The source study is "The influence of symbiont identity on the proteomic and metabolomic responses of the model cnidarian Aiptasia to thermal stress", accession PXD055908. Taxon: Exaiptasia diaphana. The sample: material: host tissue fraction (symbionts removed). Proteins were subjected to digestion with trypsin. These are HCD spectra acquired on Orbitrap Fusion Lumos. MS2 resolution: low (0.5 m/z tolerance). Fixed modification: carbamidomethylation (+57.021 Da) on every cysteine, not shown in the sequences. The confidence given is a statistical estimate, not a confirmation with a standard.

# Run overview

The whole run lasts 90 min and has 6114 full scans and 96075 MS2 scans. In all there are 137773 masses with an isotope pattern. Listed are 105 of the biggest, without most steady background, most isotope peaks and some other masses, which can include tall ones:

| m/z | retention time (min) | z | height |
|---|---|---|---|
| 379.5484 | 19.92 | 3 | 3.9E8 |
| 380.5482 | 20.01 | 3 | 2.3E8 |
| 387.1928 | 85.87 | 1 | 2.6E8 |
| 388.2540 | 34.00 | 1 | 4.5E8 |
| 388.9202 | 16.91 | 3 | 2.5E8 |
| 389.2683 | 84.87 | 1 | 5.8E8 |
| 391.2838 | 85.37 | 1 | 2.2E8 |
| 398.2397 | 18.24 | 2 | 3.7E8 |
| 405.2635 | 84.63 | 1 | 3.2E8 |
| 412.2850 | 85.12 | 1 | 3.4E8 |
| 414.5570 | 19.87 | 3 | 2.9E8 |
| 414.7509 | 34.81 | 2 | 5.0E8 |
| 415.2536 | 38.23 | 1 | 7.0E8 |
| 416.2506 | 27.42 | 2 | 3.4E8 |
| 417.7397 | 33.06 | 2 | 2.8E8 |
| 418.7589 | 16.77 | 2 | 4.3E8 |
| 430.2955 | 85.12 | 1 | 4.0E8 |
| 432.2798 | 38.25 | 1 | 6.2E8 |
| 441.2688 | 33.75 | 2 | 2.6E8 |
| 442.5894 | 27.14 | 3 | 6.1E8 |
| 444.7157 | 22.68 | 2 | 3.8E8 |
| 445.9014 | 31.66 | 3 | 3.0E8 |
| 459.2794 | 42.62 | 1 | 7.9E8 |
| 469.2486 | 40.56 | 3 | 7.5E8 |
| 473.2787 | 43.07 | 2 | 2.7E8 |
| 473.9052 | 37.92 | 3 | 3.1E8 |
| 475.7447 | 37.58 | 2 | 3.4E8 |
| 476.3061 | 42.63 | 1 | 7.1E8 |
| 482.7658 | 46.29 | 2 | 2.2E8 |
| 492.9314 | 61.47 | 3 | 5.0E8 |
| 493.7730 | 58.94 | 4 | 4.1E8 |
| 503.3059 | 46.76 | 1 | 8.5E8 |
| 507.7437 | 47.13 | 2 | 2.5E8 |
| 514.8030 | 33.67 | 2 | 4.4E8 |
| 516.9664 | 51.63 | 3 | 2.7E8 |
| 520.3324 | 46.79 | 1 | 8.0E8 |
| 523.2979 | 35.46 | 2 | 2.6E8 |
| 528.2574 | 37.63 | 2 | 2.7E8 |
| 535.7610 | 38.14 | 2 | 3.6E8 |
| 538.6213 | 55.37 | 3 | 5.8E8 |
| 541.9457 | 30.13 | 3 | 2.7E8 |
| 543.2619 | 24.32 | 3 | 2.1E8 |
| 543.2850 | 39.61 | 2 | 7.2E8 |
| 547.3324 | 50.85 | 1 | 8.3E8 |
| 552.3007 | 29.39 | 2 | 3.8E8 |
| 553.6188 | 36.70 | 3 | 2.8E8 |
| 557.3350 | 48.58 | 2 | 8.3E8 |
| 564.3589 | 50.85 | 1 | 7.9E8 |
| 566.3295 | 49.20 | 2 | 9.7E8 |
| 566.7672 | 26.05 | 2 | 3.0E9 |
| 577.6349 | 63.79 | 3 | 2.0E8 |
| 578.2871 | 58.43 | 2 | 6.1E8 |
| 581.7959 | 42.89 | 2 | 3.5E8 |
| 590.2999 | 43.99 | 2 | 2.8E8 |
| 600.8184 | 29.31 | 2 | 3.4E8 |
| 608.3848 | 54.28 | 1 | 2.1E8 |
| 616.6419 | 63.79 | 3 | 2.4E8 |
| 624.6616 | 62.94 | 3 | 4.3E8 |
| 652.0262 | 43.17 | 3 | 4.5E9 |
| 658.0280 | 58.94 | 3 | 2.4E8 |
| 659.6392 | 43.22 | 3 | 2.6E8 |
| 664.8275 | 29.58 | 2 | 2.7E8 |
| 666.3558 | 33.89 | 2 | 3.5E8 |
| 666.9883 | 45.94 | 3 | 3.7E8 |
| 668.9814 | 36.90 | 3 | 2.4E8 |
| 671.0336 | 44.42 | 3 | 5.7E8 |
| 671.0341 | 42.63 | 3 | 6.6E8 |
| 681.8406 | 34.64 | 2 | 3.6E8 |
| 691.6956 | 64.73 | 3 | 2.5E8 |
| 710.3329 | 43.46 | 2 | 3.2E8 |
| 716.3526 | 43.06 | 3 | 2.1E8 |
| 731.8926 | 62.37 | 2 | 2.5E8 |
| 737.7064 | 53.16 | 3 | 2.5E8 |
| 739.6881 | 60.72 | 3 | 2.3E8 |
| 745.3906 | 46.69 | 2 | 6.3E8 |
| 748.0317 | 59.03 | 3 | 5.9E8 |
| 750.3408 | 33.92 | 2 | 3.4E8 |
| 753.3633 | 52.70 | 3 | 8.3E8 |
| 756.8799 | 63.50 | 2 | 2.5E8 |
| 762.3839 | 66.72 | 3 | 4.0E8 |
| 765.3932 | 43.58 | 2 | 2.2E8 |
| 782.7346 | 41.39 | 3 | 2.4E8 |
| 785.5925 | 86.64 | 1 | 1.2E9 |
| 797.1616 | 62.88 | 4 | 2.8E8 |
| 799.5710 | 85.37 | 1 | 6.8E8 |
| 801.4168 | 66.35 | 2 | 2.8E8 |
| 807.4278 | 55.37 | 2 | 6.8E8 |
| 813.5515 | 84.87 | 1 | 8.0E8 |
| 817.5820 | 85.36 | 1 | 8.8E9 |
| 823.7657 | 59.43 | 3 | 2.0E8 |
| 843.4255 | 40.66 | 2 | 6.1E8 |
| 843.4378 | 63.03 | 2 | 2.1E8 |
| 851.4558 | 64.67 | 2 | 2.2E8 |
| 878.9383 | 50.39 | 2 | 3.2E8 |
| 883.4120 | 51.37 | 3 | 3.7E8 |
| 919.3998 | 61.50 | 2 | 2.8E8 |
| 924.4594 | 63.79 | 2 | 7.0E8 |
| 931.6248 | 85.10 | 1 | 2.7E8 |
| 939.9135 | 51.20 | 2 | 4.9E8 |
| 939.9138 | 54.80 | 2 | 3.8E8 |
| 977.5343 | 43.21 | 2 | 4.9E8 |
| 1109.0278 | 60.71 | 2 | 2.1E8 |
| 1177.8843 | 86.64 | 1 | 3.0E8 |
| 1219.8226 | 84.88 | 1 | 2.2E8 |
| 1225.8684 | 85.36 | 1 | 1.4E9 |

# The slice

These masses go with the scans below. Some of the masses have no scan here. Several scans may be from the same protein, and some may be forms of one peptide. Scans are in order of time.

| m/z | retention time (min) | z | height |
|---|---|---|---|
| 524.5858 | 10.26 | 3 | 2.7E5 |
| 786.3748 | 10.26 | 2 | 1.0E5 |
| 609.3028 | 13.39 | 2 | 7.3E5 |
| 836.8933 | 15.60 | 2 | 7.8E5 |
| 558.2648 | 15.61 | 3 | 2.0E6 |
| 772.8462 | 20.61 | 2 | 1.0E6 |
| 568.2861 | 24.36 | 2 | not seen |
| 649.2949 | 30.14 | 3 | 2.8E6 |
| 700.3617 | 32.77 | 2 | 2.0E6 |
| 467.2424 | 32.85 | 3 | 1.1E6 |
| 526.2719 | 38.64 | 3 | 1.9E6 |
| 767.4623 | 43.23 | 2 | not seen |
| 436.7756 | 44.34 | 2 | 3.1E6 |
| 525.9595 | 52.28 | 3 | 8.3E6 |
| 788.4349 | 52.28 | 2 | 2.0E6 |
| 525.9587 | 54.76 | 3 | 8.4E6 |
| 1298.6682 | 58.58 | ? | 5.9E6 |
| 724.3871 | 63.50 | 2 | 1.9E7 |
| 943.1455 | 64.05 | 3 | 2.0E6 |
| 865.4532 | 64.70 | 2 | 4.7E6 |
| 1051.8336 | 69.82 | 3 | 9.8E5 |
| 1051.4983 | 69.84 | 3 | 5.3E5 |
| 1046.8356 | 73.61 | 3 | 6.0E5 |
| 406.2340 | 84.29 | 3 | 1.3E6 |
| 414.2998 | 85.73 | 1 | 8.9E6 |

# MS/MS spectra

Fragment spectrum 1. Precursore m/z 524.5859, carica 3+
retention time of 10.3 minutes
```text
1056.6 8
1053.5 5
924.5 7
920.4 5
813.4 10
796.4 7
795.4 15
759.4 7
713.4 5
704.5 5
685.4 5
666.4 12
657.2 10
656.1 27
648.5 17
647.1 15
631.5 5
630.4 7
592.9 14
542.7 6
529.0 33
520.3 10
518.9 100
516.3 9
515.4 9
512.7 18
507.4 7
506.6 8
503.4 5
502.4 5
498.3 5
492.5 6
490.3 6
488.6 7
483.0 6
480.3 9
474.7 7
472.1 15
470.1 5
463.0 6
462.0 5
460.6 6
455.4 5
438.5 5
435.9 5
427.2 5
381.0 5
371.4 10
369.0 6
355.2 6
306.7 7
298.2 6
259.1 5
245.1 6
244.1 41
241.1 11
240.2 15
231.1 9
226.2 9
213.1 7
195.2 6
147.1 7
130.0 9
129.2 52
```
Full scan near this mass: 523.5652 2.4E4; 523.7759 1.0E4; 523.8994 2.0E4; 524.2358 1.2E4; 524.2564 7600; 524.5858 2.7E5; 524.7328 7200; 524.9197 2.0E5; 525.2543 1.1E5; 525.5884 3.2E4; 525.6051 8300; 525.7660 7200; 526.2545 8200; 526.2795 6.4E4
Possible identities:
1. EEEKPAEEEKEPK - very strong
Source protein: Histidine kinase/HSP90-like ATPase domain-containing protein (A0A913XNS9)
Ions assigned: parent-H2O^3 = 518.9, y1-H2O = 129.2, y2 = 244.1, y9^2 = 529.0, b11-H2O^2 = 656.1, y11-H2O^2 = 648.5, b7-H2O = 795.4, y10^2 = 592.9, b6-H2O = 666.4, y6-H2O^2 = 371.4, b7 = 813.4, y2-H2O = 226.2, a2 = 231.1, y8^2 = 480.3, y9 = 1056.6, y1 = 147.1, y5 = 630.4, y6 = 759.4, y3-H2O = 355.2, b2 = 259.1, b4-H2O = 498.3, b9-H2O = 1053.5

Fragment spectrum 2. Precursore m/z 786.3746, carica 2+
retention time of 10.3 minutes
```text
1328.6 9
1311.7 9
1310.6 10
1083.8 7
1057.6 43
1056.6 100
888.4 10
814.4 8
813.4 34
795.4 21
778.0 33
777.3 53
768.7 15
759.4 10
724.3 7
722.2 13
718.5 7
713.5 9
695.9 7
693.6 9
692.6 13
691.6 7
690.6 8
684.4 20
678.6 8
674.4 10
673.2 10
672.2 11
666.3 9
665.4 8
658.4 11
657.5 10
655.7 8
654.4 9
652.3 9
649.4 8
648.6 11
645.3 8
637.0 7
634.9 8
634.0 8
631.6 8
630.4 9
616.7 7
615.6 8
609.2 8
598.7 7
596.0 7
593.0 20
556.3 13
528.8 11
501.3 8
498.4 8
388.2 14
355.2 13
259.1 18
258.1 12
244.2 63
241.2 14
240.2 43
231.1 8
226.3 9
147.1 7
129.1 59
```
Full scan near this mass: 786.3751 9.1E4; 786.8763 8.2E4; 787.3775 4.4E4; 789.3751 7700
Same neutral mass as scan 1, at another charge and at about the same time. The peaks in common include scan 1's b7, y1, y2, y5, y6, y9, y9^2 and y10^2.
Possible identities:
1. EEEKPAEEEKEPK - very strong
Source protein: Histidine kinase/HSP90-like ATPase domain-containing protein (A0A913XNS9)
Ions assigned: y9 = 1056.6, y2 = 244.2, y1-H2O = 129.1, parent-H2O^2 = 777.3, y9 isotope = 1057.6, b7 = 813.4, b7-H2O = 795.4, y10^2 = 593.0, b6 = 684.4, b2 = 259.1, b3 = 388.2, y12^2 = 722.2, y3-H2O = 355.2, y9^2 = 528.8, b11-H2O = 1310.6, y11^2 = 657.5, y6 = 759.4, y7 = 888.4, b11-H2O isotope = 1311.7, b11 = 1328.6, y5 = 630.4, y2-H2O = 226.3, b6-H2O = 666.3, y4 = 501.3, b7 isotope = 814.4, b4-H2O = 498.4, a2 = 231.1, y1 = 147.1

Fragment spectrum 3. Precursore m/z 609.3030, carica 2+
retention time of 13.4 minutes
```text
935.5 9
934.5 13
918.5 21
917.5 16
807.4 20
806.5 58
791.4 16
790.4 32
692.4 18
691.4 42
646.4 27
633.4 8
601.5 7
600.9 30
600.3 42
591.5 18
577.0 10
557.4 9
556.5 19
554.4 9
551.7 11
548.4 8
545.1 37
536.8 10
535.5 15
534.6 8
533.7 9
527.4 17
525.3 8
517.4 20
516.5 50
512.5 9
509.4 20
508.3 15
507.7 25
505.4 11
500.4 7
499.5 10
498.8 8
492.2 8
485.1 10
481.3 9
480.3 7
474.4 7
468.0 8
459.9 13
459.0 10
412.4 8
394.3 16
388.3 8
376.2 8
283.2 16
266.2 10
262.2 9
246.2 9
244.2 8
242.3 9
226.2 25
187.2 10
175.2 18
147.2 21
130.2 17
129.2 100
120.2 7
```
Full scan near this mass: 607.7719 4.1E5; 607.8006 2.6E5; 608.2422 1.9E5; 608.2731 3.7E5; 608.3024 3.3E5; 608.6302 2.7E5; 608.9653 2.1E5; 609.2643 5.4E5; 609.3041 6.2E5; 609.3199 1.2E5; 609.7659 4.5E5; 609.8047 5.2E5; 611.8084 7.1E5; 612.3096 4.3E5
Possible identities:
1. EGLKVGEENDK - very strong
Source protein: Histidine kinase/HSP90-like ATPase domain-containing protein (A0A913XNS9)
Ions assigned: y1-H2O = 129.2, y9^2 = 516.5, y6 = 691.4, parent-H2O^2 = 600.3, y10^2 = 545.1, y7 = 790.4, y1 = 147.2, y8 = 918.5, b5-H2O = 509.4, a6 = 556.5, y6 isotope = 692.4, b5 = 527.4, y7 isotope = 791.4, y8^2 = 459.9, y4 = 505.4, b2 = 187.2, y2 = 262.2, y2-H2O = 244.2, y3 = 376.2

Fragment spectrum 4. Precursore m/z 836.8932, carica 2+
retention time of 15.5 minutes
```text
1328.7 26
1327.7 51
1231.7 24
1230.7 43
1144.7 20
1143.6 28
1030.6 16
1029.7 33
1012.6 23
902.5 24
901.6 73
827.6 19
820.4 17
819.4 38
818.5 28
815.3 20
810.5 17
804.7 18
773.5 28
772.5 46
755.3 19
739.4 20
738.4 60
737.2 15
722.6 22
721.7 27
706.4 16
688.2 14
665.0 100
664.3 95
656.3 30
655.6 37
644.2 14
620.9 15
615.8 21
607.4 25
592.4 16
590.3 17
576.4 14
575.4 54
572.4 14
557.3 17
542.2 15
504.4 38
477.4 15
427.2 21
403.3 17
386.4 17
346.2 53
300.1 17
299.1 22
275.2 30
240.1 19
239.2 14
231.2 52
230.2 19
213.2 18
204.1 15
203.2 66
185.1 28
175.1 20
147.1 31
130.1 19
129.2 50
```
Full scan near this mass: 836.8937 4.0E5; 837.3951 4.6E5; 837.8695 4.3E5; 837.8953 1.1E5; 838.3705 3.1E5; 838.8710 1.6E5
Possible identities:
1. TEDPSNQYYATQKK - very strong
Source protein: Histidine kinase/HSP90-like ATPase domain-containing protein (A0A913XNS9)
Ions assigned: y11^2 = 664.3, y7 = 901.6, a2 = 203.2, y6 = 738.4, y5 = 575.4, b3 = 346.2, b2 = 231.2, y11 = 1327.7, y1-H2O = 129.2, b7 = 772.5, y10 = 1230.7, y4 = 504.4, y8 = 1029.7, y1 = 147.1, y2 = 275.2, y9 = 1143.6, b7 isotope = 773.5, y11 isotope = 1328.7, y7 isotope = 902.5, y10 isotope = 1231.7, y10^2 = 615.8, y9 isotope = 1144.7, y6 isotope = 739.4, b7-NH3 = 755.3, b2-H2O = 213.2, y3-NH3 = 386.4, y5-H2O = 557.3, y3 = 403.3, y8 isotope = 1030.6, y5 isotope = 576.4, b6 = 644.2, y9^2 = 572.4

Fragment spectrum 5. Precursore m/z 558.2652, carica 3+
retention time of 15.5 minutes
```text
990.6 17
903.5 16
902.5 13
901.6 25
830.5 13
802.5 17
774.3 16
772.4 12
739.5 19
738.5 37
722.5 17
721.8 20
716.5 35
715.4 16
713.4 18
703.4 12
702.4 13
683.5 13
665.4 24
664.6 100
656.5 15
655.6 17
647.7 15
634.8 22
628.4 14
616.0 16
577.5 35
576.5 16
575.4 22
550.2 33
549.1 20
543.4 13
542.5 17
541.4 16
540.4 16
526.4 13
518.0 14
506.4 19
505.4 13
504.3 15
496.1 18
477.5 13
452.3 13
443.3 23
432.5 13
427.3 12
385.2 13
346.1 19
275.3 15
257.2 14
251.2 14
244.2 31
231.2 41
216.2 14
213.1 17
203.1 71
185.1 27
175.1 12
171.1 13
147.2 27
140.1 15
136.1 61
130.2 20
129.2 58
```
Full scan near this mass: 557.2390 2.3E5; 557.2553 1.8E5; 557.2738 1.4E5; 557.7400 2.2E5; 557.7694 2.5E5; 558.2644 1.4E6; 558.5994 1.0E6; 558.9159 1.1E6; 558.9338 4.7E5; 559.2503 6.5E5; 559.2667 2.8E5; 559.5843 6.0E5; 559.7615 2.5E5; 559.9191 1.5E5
Same neutral mass as scan 4, at another charge and at about the same time. Shared peaks include scan 4's y1, y2, y4, y5, y6, y7, y10^2 and y11^2.
Possible identities:
1. TEDPSNQYYATQKK - very strong
Source protein: Histidine kinase/HSP90-like ATPase domain-containing protein (A0A913XNS9)
Ions assigned: y11^2 = 664.6, a2 = 203.1, Y immonium = 136.1, y1-H2O = 129.2, b2 = 231.2, y6 = 738.5, b9^2 = 550.2, y1 = 147.2, y7 = 901.6, b4 or y11^3 = 443.3, y5 = 575.4, y6 isotope = 739.5, b3 = 346.1, b2-H2O = 213.1, y10^2 = 616.0, y4 = 504.3, y2 = 275.3, y2-H2O = 257.2, y7 isotope = 902.5, b7 = 772.4

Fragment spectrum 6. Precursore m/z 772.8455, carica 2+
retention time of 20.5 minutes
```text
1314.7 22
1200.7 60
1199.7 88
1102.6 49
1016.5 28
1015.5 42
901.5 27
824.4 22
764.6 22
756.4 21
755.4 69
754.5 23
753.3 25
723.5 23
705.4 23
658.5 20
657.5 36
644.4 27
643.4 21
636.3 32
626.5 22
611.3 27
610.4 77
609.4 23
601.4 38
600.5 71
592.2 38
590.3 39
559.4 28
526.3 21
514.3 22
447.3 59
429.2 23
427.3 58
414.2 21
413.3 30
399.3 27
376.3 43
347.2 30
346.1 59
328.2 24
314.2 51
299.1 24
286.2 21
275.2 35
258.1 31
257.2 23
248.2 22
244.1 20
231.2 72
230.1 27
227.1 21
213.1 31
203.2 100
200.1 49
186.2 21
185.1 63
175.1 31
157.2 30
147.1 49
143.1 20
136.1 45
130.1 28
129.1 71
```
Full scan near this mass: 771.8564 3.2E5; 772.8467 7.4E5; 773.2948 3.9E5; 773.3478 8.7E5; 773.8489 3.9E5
Against scan 4, the neutral mass is about 128.10 Da lighter. Shared peaks include that scan's b2, b3, b6 and y1. Moved by the same mass: scan 4's y3 to 275.2 (y2 here), y4 to 376.3 (y3 here), y5 to 447.3 (y4 here), y6 to 610.4 (y5 here), y8 to 901.5 (y7 here).
Possible identities:
1. TEDPSNQYYATQK - very strong
Source protein: Histidine kinase/HSP90-like ATPase domain-containing protein (A0A913XNS9)
Ions assigned: a2 = 203.2, y10 = 1199.7, y5 = 610.4, b2 = 231.2, y10^2 = 600.5, y1-H2O = 129.1, y10 isotope = 1200.7, y4 = 447.3, b3 = 346.1, y1 = 147.1, y9 = 1102.6, Y immonium = 136.1, y3 = 376.3, y8 = 1015.5, y2 = 275.2, b2-H2O = 213.1, y8 isotope = 1016.5, b6 = 644.4, y5 isotope = 611.3, y7 = 901.5, b3-H2O = 328.2, y4-H2O = 429.2, y2-H2O = 257.2, y11 = 1314.7

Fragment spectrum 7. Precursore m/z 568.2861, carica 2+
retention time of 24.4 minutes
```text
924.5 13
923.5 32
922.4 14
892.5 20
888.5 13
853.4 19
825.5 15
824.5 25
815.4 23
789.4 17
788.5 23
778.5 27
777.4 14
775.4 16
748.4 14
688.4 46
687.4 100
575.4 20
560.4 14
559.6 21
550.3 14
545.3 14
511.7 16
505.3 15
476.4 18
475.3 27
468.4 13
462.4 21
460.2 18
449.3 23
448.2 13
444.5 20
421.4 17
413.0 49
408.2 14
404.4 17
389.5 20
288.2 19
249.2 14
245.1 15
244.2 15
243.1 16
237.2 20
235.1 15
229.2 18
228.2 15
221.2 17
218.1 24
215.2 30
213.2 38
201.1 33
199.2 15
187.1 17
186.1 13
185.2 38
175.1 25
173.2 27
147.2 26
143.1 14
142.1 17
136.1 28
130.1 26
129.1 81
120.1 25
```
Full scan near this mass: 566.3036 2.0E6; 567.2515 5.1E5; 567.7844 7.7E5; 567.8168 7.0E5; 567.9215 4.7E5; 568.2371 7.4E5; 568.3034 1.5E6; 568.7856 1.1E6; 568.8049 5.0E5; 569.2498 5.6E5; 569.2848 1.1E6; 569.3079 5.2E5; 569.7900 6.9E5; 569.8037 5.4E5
Possible identities:
1. LSM(ox)NVDLEAK - very strong
Source protein: Histidine kinase/HSP90-like ATPase domain-containing protein (A0A913XNS9)
Ions assigned: y1-H2O = 129.1, b2 = 201.1, a2 = 173.2, y1 = 147.2, y2 = 218.1, y7 = 788.5, parent-H2O^2 = 559.6, b4 = 462.4, y5 = 575.4, y5^2 = 288.2, y4 = 460.2, y8^2 = 468.4

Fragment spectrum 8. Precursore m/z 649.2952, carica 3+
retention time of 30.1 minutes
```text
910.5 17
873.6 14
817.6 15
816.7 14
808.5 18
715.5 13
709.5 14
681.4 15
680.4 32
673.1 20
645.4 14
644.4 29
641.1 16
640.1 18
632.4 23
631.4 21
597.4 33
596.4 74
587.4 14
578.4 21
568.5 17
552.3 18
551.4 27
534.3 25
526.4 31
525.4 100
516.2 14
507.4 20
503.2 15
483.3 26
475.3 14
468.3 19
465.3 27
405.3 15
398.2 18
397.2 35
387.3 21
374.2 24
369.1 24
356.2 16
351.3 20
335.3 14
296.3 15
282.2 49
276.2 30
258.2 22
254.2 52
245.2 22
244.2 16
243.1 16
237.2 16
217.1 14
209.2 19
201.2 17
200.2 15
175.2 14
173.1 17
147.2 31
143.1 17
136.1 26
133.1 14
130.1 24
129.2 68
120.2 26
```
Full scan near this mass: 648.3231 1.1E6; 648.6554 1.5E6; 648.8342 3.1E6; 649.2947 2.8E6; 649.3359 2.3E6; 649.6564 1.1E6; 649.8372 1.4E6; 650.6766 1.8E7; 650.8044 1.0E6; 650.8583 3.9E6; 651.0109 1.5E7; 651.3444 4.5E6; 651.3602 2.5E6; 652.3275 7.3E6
Possible identities:
1. EAICQHWGNGIESESTK - strong
Source protein: Uncharacterized protein (A0A913XS95)
Ions assigned: y1-H2O = 129.2, y7^2 = 397.2, y6 = 680.4, y1 = 147.2, y5^2 = 276.2, y5 = 551.4, y5-NH3 = 534.3, y12^2 = 673.1, a2 = 173.1, b2 = 201.2, y6 isotope = 681.4, b3-H2O = 296.3, y3 = 335.3, y15^2 = 873.6

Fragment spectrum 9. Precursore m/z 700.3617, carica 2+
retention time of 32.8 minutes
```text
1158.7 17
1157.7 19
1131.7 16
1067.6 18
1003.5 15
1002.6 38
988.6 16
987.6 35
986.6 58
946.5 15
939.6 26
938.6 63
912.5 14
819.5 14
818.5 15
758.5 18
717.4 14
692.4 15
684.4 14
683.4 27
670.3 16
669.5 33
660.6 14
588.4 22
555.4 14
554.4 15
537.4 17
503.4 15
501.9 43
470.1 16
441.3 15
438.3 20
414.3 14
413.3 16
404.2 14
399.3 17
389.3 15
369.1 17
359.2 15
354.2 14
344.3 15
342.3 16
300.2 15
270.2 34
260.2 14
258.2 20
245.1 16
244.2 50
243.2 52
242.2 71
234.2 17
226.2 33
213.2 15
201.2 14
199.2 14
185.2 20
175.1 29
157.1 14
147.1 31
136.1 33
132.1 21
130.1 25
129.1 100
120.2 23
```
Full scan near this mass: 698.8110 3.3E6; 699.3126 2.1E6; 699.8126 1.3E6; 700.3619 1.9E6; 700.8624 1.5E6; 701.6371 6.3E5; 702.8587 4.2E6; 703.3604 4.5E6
Possible identities:
1. NQGNPATTIADVAK - very strong
Source protein: Short-chain collagen C4-like (A0A913XZZ5)
Ions assigned: y1-H2O = 129.1, y10 = 986.6, y10 isotope = 987.6, b2-NH3 = 226.2, y1 = 147.1, b7 = 683.4, y12 = 1157.7, y12 isotope = 1158.7, y5 = 503.4, a6 = 554.4, b3 = 300.2, y7^2 = 359.2, y8 = 818.5, y2-NH3 = 201.2, y7 = 717.4, b7 isotope = 684.4

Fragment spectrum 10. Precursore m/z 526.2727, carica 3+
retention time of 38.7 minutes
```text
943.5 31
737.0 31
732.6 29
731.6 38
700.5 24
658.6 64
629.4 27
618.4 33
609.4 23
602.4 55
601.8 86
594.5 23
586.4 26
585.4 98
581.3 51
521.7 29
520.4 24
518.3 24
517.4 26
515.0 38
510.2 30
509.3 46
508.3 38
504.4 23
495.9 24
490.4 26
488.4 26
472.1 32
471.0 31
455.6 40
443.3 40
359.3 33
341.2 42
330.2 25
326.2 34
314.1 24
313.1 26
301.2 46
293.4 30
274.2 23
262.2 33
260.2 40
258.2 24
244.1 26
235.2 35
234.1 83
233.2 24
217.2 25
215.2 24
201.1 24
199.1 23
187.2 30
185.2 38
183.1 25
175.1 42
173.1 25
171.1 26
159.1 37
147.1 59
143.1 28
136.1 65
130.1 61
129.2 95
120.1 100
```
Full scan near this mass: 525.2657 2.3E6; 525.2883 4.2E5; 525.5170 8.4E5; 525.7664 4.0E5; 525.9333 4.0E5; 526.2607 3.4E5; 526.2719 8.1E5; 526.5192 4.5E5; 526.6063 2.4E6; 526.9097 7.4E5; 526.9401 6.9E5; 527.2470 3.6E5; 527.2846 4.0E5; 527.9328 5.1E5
Possible identities:
1. NFICVDKDPEVIK - very strong
Source protein: Short-chain collagen C4-like (A0A913XZZ5)
Ions assigned: F immonium = 120.1, y5 = 585.4, y1-H2O = 129.2, y10^2 = 601.8, a2 = 234.1, y11^2 = 658.6, y1 = 147.1, y3-H2O = 341.2, y2 = 260.2, b2 = 262.2, y3 = 359.3, y8^2 = 472.1, y8 = 943.5, y5^2 = 293.4, y9^2 = 521.7, y4 or y12^3 = 488.4, b2-H2O = 244.1, y5 isotope = 586.4, b4-H2O = 517.4, parent-H2O^3 = 520.4, y6 = 700.5

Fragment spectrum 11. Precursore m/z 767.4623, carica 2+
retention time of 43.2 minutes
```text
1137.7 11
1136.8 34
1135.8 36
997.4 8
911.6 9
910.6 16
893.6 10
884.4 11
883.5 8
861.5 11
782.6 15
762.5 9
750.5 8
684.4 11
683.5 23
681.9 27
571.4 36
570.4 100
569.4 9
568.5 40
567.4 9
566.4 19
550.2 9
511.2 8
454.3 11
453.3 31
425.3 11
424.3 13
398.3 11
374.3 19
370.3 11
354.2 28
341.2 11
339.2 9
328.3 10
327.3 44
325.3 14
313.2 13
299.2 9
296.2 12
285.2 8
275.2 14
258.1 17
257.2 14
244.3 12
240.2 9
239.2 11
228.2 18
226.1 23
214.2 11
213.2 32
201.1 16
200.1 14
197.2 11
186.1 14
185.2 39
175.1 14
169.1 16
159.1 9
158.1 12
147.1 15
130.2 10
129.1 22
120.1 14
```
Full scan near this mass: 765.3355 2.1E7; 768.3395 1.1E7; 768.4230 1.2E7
Possible identities:
1. LVNAPQQVIPVVQK selected as M+1 - very strong
Source protein: Uncharacterized protein (A0A913XS95)
Ions assigned: y5 = 570.4, b3 = 327.3, y10^2 = 568.5, a2 = 185.2, y5 isotope = 571.4, y10 = 1135.8, b2 = 213.2, y6 = 683.5, y1-H2O = 129.1, y3 = 374.3, y8 = 910.6, y7 = 782.6, y1 = 147.1, y2 = 275.2, y2-H2O = 257.2, b4 = 398.3, y6 isotope = 684.4, a4 = 370.3, y8-NH3 = 893.6, y8 isotope = 911.6, a3 = 299.2

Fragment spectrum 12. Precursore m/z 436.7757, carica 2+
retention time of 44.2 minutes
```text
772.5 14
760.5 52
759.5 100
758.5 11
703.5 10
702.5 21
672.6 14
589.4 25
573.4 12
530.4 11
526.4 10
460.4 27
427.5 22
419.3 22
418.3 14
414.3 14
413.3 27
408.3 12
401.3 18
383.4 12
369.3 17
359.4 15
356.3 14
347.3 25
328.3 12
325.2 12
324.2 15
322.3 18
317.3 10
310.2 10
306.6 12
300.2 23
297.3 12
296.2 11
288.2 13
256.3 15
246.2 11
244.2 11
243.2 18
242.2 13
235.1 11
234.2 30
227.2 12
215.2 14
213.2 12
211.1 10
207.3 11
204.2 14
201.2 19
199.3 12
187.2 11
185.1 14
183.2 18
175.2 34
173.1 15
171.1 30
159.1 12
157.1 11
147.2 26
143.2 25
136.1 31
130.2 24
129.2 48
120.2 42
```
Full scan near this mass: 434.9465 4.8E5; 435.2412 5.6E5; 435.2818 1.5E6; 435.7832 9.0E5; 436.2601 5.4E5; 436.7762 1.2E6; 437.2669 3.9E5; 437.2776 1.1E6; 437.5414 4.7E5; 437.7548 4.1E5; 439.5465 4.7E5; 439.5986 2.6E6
Possible identities:
1. LGLELISK - strong
Source protein: hydroxymethylbilane synthase (A0A913YLW4)
Ions assigned: y7 = 759.5, y7 isotope = 760.5, y1-H2O = 129.2, b2 = 171.1, y2 = 234.2, b4 = 413.3, y4 = 460.4, y1 = 147.2, y5 = 589.4, y3 = 347.3, a2 = 143.2, y6 = 702.5, a3 = 256.3, y6 isotope = 703.5, b5 = 526.4

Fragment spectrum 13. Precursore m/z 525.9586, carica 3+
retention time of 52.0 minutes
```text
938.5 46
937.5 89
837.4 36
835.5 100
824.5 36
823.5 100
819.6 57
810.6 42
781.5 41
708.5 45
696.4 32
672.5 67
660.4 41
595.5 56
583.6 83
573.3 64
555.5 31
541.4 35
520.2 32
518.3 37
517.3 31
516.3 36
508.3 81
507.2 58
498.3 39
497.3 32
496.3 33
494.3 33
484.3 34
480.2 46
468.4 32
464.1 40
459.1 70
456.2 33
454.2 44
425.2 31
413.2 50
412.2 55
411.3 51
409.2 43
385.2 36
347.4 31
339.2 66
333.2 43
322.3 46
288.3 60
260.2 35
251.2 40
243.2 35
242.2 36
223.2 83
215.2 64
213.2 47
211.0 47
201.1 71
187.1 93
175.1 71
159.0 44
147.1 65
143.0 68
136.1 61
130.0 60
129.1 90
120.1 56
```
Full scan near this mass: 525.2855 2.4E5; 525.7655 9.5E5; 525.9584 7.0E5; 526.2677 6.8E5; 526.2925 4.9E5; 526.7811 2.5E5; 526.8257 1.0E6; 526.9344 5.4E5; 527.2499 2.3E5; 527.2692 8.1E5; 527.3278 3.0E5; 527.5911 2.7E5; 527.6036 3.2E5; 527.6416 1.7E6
Possible identities:
1. KEVESSPFVEALLK - very strong
Source protein: Histidine kinase/HSP90-like ATPase domain-containing protein (A0A913XNS9)
Ions assigned: y8^2 = 459.1, y6 = 672.5, y1 = 147.1, y5 or b5 = 573.3, y7 = 819.6, F immonium = 120.1, y2 = 260.2, parent-H2O^3 = 520.2

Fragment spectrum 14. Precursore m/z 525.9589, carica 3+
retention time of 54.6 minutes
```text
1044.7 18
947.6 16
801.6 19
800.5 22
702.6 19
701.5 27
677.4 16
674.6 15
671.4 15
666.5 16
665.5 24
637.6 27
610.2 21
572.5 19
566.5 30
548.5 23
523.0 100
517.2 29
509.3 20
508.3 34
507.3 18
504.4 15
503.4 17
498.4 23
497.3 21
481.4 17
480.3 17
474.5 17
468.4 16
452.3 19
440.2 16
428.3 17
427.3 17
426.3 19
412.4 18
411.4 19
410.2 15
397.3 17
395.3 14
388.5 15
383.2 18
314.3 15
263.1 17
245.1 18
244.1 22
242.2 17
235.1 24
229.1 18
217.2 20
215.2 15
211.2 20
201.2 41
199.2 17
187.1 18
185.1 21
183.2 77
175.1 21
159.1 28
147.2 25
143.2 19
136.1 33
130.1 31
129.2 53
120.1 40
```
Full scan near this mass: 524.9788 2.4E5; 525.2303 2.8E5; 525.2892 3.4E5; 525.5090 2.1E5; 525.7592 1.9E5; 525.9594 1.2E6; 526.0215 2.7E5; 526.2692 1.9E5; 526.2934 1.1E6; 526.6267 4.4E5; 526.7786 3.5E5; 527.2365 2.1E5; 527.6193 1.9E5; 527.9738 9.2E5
Possible identities:
1. EVESSPFVEALLKK - very strong
Source protein: Histidine kinase/HSP90-like ATPase domain-containing protein (A0A913XNS9)
Ions assigned: y9^2 = 523.0, y1-H2O = 129.2, a2 = 201.2, F immonium = 120.1, y10^2 = 566.5, y6 = 701.5, y1 = 147.2, y7 = 800.5, y11^2 = 610.2, b2-H2O = 211.2, y5 = 572.5, y9 = 1044.7, b2 = 229.1, y8^2 = 474.5, y8 = 947.6, y12^2 = 674.6

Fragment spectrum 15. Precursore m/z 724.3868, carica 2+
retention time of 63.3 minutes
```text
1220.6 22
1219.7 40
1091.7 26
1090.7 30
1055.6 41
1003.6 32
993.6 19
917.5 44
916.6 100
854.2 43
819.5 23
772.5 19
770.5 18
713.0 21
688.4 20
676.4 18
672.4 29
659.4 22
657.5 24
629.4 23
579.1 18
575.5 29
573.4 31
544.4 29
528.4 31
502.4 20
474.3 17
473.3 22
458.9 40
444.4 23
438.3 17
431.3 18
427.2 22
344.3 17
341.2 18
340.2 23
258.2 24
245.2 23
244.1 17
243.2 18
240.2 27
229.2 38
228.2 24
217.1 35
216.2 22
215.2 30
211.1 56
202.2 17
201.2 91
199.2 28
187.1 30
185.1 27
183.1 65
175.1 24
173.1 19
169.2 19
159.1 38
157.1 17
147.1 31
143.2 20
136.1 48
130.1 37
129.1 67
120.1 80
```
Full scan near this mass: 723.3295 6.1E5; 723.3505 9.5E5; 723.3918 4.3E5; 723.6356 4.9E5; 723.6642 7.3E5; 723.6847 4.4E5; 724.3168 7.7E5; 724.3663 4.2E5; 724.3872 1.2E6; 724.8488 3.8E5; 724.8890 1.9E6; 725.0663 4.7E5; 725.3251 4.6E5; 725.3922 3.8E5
Against scan 13, the neutral mass is about 128.09 Da lighter. Recurring here: scan 13's y1, y6, y7 and y8^2.
Possible identities:
1. EVESSPFVEALLK - very strong
Source protein: Histidine kinase/HSP90-like ATPase domain-containing protein (A0A913XNS9)
Ions assigned: y8 = 916.6, a2 = 201.2, F immonium = 120.1, y1-H2O = 129.1, b2-H2O = 211.1, y8 isotope = 917.5, y11 = 1219.7, y8^2 = 458.9, b2 = 229.2, y9 = 1003.6, y1 = 147.1, y5 = 573.4, y10 = 1090.7, y6 = 672.4, y10 isotope = 1091.7, y4 = 444.4, b6 = 629.4, y7 = 819.5, b3-H2O = 340.2, b4-H2O = 427.2, y11 isotope = 1220.6, y9^2 = 502.4, y2-NH3 = 243.2

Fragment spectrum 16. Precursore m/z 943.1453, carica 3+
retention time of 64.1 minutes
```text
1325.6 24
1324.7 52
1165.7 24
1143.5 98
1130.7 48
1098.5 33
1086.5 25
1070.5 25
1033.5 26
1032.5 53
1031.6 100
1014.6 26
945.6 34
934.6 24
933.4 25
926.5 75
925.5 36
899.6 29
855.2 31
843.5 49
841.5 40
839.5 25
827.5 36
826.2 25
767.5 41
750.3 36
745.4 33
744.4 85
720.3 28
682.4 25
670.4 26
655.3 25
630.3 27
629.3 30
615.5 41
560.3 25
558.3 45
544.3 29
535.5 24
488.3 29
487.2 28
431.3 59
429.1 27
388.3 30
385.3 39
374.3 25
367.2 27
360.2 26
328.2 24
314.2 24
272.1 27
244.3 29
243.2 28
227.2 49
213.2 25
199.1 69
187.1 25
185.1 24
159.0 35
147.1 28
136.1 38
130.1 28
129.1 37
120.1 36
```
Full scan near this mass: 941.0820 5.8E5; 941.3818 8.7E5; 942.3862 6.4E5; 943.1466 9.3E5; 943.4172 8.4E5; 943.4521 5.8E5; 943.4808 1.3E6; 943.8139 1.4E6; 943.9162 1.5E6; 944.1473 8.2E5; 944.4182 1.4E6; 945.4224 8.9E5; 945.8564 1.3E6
Possible identities:
1. IISAISQSNHASDPEFVSTVEALAQGR - very strong
Source protein: PDZ domain-containing protein (A0A913YDA3)
Ions assigned: y10 = 1031.6, y7 = 744.4, a2 = 199.1, y4 = 431.3, y10 isotope = 1032.5, b13 = 1324.7, y8 = 843.5, b2 = 227.2, y11 = 1130.7, y6 = 615.5, b4 = 385.3, F immonium = 120.1, y7 isotope = 745.4, y5 = 544.3, b4-H2O = 367.2, y3 = 360.2, y19^2 or y10-NH3 = 1014.6, y22^2 = 1165.7, b3 = 314.2, b13 isotope = 1325.6

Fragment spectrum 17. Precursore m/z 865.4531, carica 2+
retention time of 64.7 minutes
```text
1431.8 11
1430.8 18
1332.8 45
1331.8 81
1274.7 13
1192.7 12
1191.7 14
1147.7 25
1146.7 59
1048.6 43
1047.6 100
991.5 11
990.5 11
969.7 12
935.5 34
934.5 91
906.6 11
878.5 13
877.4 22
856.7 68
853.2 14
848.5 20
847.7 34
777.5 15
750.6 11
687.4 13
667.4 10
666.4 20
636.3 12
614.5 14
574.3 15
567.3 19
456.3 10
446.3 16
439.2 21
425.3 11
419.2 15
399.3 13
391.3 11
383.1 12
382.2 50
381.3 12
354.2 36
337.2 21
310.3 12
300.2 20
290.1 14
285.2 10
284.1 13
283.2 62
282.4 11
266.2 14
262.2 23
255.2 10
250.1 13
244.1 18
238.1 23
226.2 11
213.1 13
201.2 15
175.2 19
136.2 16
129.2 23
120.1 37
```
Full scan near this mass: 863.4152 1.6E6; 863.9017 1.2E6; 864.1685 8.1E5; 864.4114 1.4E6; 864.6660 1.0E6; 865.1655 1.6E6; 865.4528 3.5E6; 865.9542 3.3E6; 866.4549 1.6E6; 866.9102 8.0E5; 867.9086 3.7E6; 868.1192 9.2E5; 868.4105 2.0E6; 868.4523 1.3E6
Possible identities: no reliable match

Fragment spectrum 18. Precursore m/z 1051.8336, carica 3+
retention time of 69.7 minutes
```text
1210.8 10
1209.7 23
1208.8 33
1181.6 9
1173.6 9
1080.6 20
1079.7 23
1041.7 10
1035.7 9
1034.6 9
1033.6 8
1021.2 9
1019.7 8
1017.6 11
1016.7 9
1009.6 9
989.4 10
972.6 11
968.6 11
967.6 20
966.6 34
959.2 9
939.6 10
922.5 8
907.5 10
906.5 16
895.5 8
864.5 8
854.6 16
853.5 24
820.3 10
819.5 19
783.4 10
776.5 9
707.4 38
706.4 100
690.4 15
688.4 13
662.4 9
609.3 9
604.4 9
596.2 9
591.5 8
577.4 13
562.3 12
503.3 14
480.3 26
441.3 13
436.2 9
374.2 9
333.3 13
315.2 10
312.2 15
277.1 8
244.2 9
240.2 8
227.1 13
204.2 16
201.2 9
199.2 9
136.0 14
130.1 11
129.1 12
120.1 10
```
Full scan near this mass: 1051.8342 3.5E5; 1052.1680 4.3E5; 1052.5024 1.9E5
Possible identities:
1. KGYEVLYLIEPVDEYCM(ox)QSLPEFEGK selected as M+1 - very strong
Source protein: Histidine kinase/HSP90-like ATPase domain-containing protein (A0A913XNS9)
Ions assigned: y6 = 706.4, y6 isotope = 707.4, b8 = 966.6, b10 = 1208.8, y4 = 480.3, b7 = 853.5, b9 = 1079.7, b10 isotope = 1209.7, b8 isotope = 967.6, b9 isotope = 1080.6, y7 = 819.5, y2 = 204.2, y8 = 906.5, b7 isotope = 854.6, b6 = 690.4, Y immonium = 136.0, b5 = 577.4, y3 = 333.3, y6-H2O = 688.4, y1-H2O = 129.1, y7 isotope = 820.3, F immonium = 120.1, y3-H2O = 315.2, y8 isotope = 907.5, y9 = 1034.6, y5 = 609.3, y10 = 1181.6, y10^2 = 591.5

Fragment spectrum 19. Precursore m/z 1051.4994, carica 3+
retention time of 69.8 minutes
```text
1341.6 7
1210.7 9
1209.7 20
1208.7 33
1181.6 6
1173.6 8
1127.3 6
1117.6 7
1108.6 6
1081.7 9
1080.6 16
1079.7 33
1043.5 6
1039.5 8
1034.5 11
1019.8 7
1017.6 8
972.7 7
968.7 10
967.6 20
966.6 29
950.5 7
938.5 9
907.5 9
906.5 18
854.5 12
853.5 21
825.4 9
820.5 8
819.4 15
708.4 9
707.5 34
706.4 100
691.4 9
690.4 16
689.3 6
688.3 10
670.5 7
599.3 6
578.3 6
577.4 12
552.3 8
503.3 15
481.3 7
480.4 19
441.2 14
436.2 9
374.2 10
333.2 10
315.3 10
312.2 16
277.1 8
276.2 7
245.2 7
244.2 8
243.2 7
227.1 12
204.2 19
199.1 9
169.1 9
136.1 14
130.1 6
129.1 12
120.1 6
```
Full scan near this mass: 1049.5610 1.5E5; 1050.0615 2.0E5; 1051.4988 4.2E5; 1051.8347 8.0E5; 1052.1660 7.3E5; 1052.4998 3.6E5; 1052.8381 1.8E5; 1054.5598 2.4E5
Possible identities:
1. KGYEVLYLIEPVDEYCM(ox)QSLPEFEGK - very strong
Source protein: Histidine kinase/HSP90-like ATPase domain-containing protein (A0A913XNS9)
Ions assigned: y6 = 706.4, y6 isotope = 707.5, b10 = 1208.7, b9 = 1079.7, b8 = 966.6, b7 = 853.5, b8 isotope = 967.6, b10 isotope = 1209.7, y4 = 480.4, y2 = 204.2, y8 = 906.5, b6 = 690.4, b9 isotope = 1080.6, y7 = 819.4, Y immonium = 136.1, b7 isotope = 854.5, b5 = 577.4, y1-H2O = 129.1, y9 = 1034.5, y3 = 333.2, y3-H2O = 315.3, y6-H2O = 688.3, y8 isotope = 907.5, b6 isotope = 691.4, b2-NH3 = 169.1, y9-NH3 = 1017.6, y7 isotope = 820.5, y11 = 1341.6, y4 isotope = 481.3, F immonium = 120.1, y10 = 1181.6

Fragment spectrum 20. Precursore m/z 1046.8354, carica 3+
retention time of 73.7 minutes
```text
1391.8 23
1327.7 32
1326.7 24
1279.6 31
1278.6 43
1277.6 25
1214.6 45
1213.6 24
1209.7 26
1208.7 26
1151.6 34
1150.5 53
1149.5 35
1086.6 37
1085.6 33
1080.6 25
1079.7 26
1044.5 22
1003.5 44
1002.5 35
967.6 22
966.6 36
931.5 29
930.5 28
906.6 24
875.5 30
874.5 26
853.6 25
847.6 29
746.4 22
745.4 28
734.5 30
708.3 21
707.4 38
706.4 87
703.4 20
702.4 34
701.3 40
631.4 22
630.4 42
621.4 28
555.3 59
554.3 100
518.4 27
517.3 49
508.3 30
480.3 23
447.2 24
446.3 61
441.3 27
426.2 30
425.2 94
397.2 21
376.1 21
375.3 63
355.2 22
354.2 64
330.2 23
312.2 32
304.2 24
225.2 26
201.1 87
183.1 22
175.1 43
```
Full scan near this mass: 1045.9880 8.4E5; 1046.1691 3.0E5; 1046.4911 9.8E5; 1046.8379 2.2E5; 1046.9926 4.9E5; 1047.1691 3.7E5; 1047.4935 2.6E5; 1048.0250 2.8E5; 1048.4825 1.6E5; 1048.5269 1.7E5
Possible identities:
1. KGYEVLYLIEPVDEYCMQSLPEFEGK selected as M+2 - moderate
Source protein: Histidine kinase/HSP90-like ATPase domain-containing protein (A0A913XNS9), if the peptide is right
Ions assigned: y6 = 706.4, b3^2 = 175.1, y6 isotope = 707.4, b8 = 966.6, b9 = 1079.7, b10 = 1208.7, a11 = 1277.6, b7 = 853.6, y8 or b15^2 = 906.6, y4 = 480.3, b8 isotope = 967.6

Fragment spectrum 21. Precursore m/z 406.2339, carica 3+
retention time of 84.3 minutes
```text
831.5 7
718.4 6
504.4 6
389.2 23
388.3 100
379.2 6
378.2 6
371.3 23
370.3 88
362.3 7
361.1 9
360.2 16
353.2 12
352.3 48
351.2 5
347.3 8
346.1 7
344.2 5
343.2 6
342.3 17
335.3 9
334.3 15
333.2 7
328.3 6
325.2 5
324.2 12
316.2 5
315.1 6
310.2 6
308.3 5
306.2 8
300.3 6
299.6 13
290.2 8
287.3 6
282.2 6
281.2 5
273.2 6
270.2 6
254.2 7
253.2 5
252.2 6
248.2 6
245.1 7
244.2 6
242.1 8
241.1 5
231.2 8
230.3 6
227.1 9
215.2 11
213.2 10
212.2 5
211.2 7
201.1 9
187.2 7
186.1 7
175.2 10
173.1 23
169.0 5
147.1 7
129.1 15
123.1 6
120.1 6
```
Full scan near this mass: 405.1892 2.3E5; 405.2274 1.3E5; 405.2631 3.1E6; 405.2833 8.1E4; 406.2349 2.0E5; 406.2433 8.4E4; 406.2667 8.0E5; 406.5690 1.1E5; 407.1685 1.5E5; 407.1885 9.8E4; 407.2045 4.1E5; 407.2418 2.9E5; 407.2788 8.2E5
Possible identities: not identified

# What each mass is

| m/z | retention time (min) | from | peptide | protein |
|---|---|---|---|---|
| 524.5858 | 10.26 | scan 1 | EEEKPAEEEKEPK | Histidine kinase/HSP90-like ATPase domain-containing protein (A0A913XNS9) |
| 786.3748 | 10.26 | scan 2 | EEEKPAEEEKEPK | Histidine kinase/HSP90-like ATPase domain-containing protein (A0A913XNS9) |
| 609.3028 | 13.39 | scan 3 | EGLKVGEENDK | Histidine kinase/HSP90-like ATPase domain-containing protein (A0A913XNS9) |
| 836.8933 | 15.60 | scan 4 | TEDPSNQYYATQKK | Histidine kinase/HSP90-like ATPase domain-containing protein (A0A913XNS9) |
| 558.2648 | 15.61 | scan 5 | TEDPSNQYYATQKK | Histidine kinase/HSP90-like ATPase domain-containing protein (A0A913XNS9) |
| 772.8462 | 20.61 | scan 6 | TEDPSNQYYATQK | Histidine kinase/HSP90-like ATPase domain-containing protein (A0A913XNS9) |
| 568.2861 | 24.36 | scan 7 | LSM(ox)NVDLEAK | Histidine kinase/HSP90-like ATPase domain-containing protein (A0A913XNS9) |
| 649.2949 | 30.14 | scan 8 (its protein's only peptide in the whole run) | EAICQHWGNGIESESTK | Uncharacterized protein (A0A913XS95) (rests on one peptide) |
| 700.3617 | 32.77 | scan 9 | NQGNPATTIADVAK | Short-chain collagen C4-like (A0A913XZZ5) |
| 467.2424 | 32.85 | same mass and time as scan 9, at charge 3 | NQGNPATTIADVAK | Short-chain collagen C4-like (A0A913XZZ5) |
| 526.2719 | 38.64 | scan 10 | NFICVDKDPEVIK | Short-chain collagen C4-like (A0A913XZZ5) |
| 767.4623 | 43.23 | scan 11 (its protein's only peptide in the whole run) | LVNAPQQVIPVVQK selected as M+1 | Uncharacterized protein (A0A913XS95) (rests on one peptide) |
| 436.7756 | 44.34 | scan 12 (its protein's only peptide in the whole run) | LGLELISK | hydroxymethylbilane synthase (A0A913YLW4) (rests on one peptide) |
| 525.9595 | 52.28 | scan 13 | KEVESSPFVEALLK | Histidine kinase/HSP90-like ATPase domain-containing protein (A0A913XNS9) |
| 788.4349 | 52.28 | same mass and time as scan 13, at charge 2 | KEVESSPFVEALLK | Histidine kinase/HSP90-like ATPase domain-containing protein (A0A913XNS9) |
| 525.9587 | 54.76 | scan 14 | EVESSPFVEALLKK | Histidine kinase/HSP90-like ATPase domain-containing protein (A0A913XNS9) |
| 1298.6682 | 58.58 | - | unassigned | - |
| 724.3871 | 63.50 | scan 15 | EVESSPFVEALLK | Histidine kinase/HSP90-like ATPase domain-containing protein (A0A913XNS9) |
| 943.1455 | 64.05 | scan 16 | IISAISQSNHASDPEFVSTVEALAQGR | PDZ domain-containing protein (A0A913YDA3) |
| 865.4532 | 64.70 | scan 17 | unassigned | - |
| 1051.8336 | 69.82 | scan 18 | KGYEVLYLIEPVDEYCM(ox)QSLPEFEGK selected as M+1 | Histidine kinase/HSP90-like ATPase domain-containing protein (A0A913XNS9) |
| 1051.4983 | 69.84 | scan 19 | KGYEVLYLIEPVDEYCM(ox)QSLPEFEGK | Histidine kinase/HSP90-like ATPase domain-containing protein (A0A913XNS9) |
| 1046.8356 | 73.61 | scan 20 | KGYEVLYLIEPVDEYCMQSLPEFEGK selected as M+2 (uncertain) | Histidine kinase/HSP90-like ATPase domain-containing protein (A0A913XNS9), if the peptide is right |
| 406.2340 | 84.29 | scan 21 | unassigned | - |
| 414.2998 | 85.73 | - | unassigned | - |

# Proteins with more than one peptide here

- Scans 1, 2, 3, 4, 5, 6, 7, 13, 14, 15, 18 and 19: 9 peptides of Histidine kinase/HSP90-like ATPase domain-containing protein (A0A913XNS9). These scans cover residues 591-630, 638-648, 715-728, 790-799 and 829-841 of its 872 residues. Scan 20 may belong here too.
- Scans 8 and 11: 2 peptides of Uncharacterized protein (A0A913XS95). These scans cover residues 46-62 and 263-276 of its 483 residues.
- Scans 9 and 10: 2 peptides of Short-chain collagen C4-like (A0A913XZZ5). These scans cover residues 30-43 and 272-284 of its 323 residues.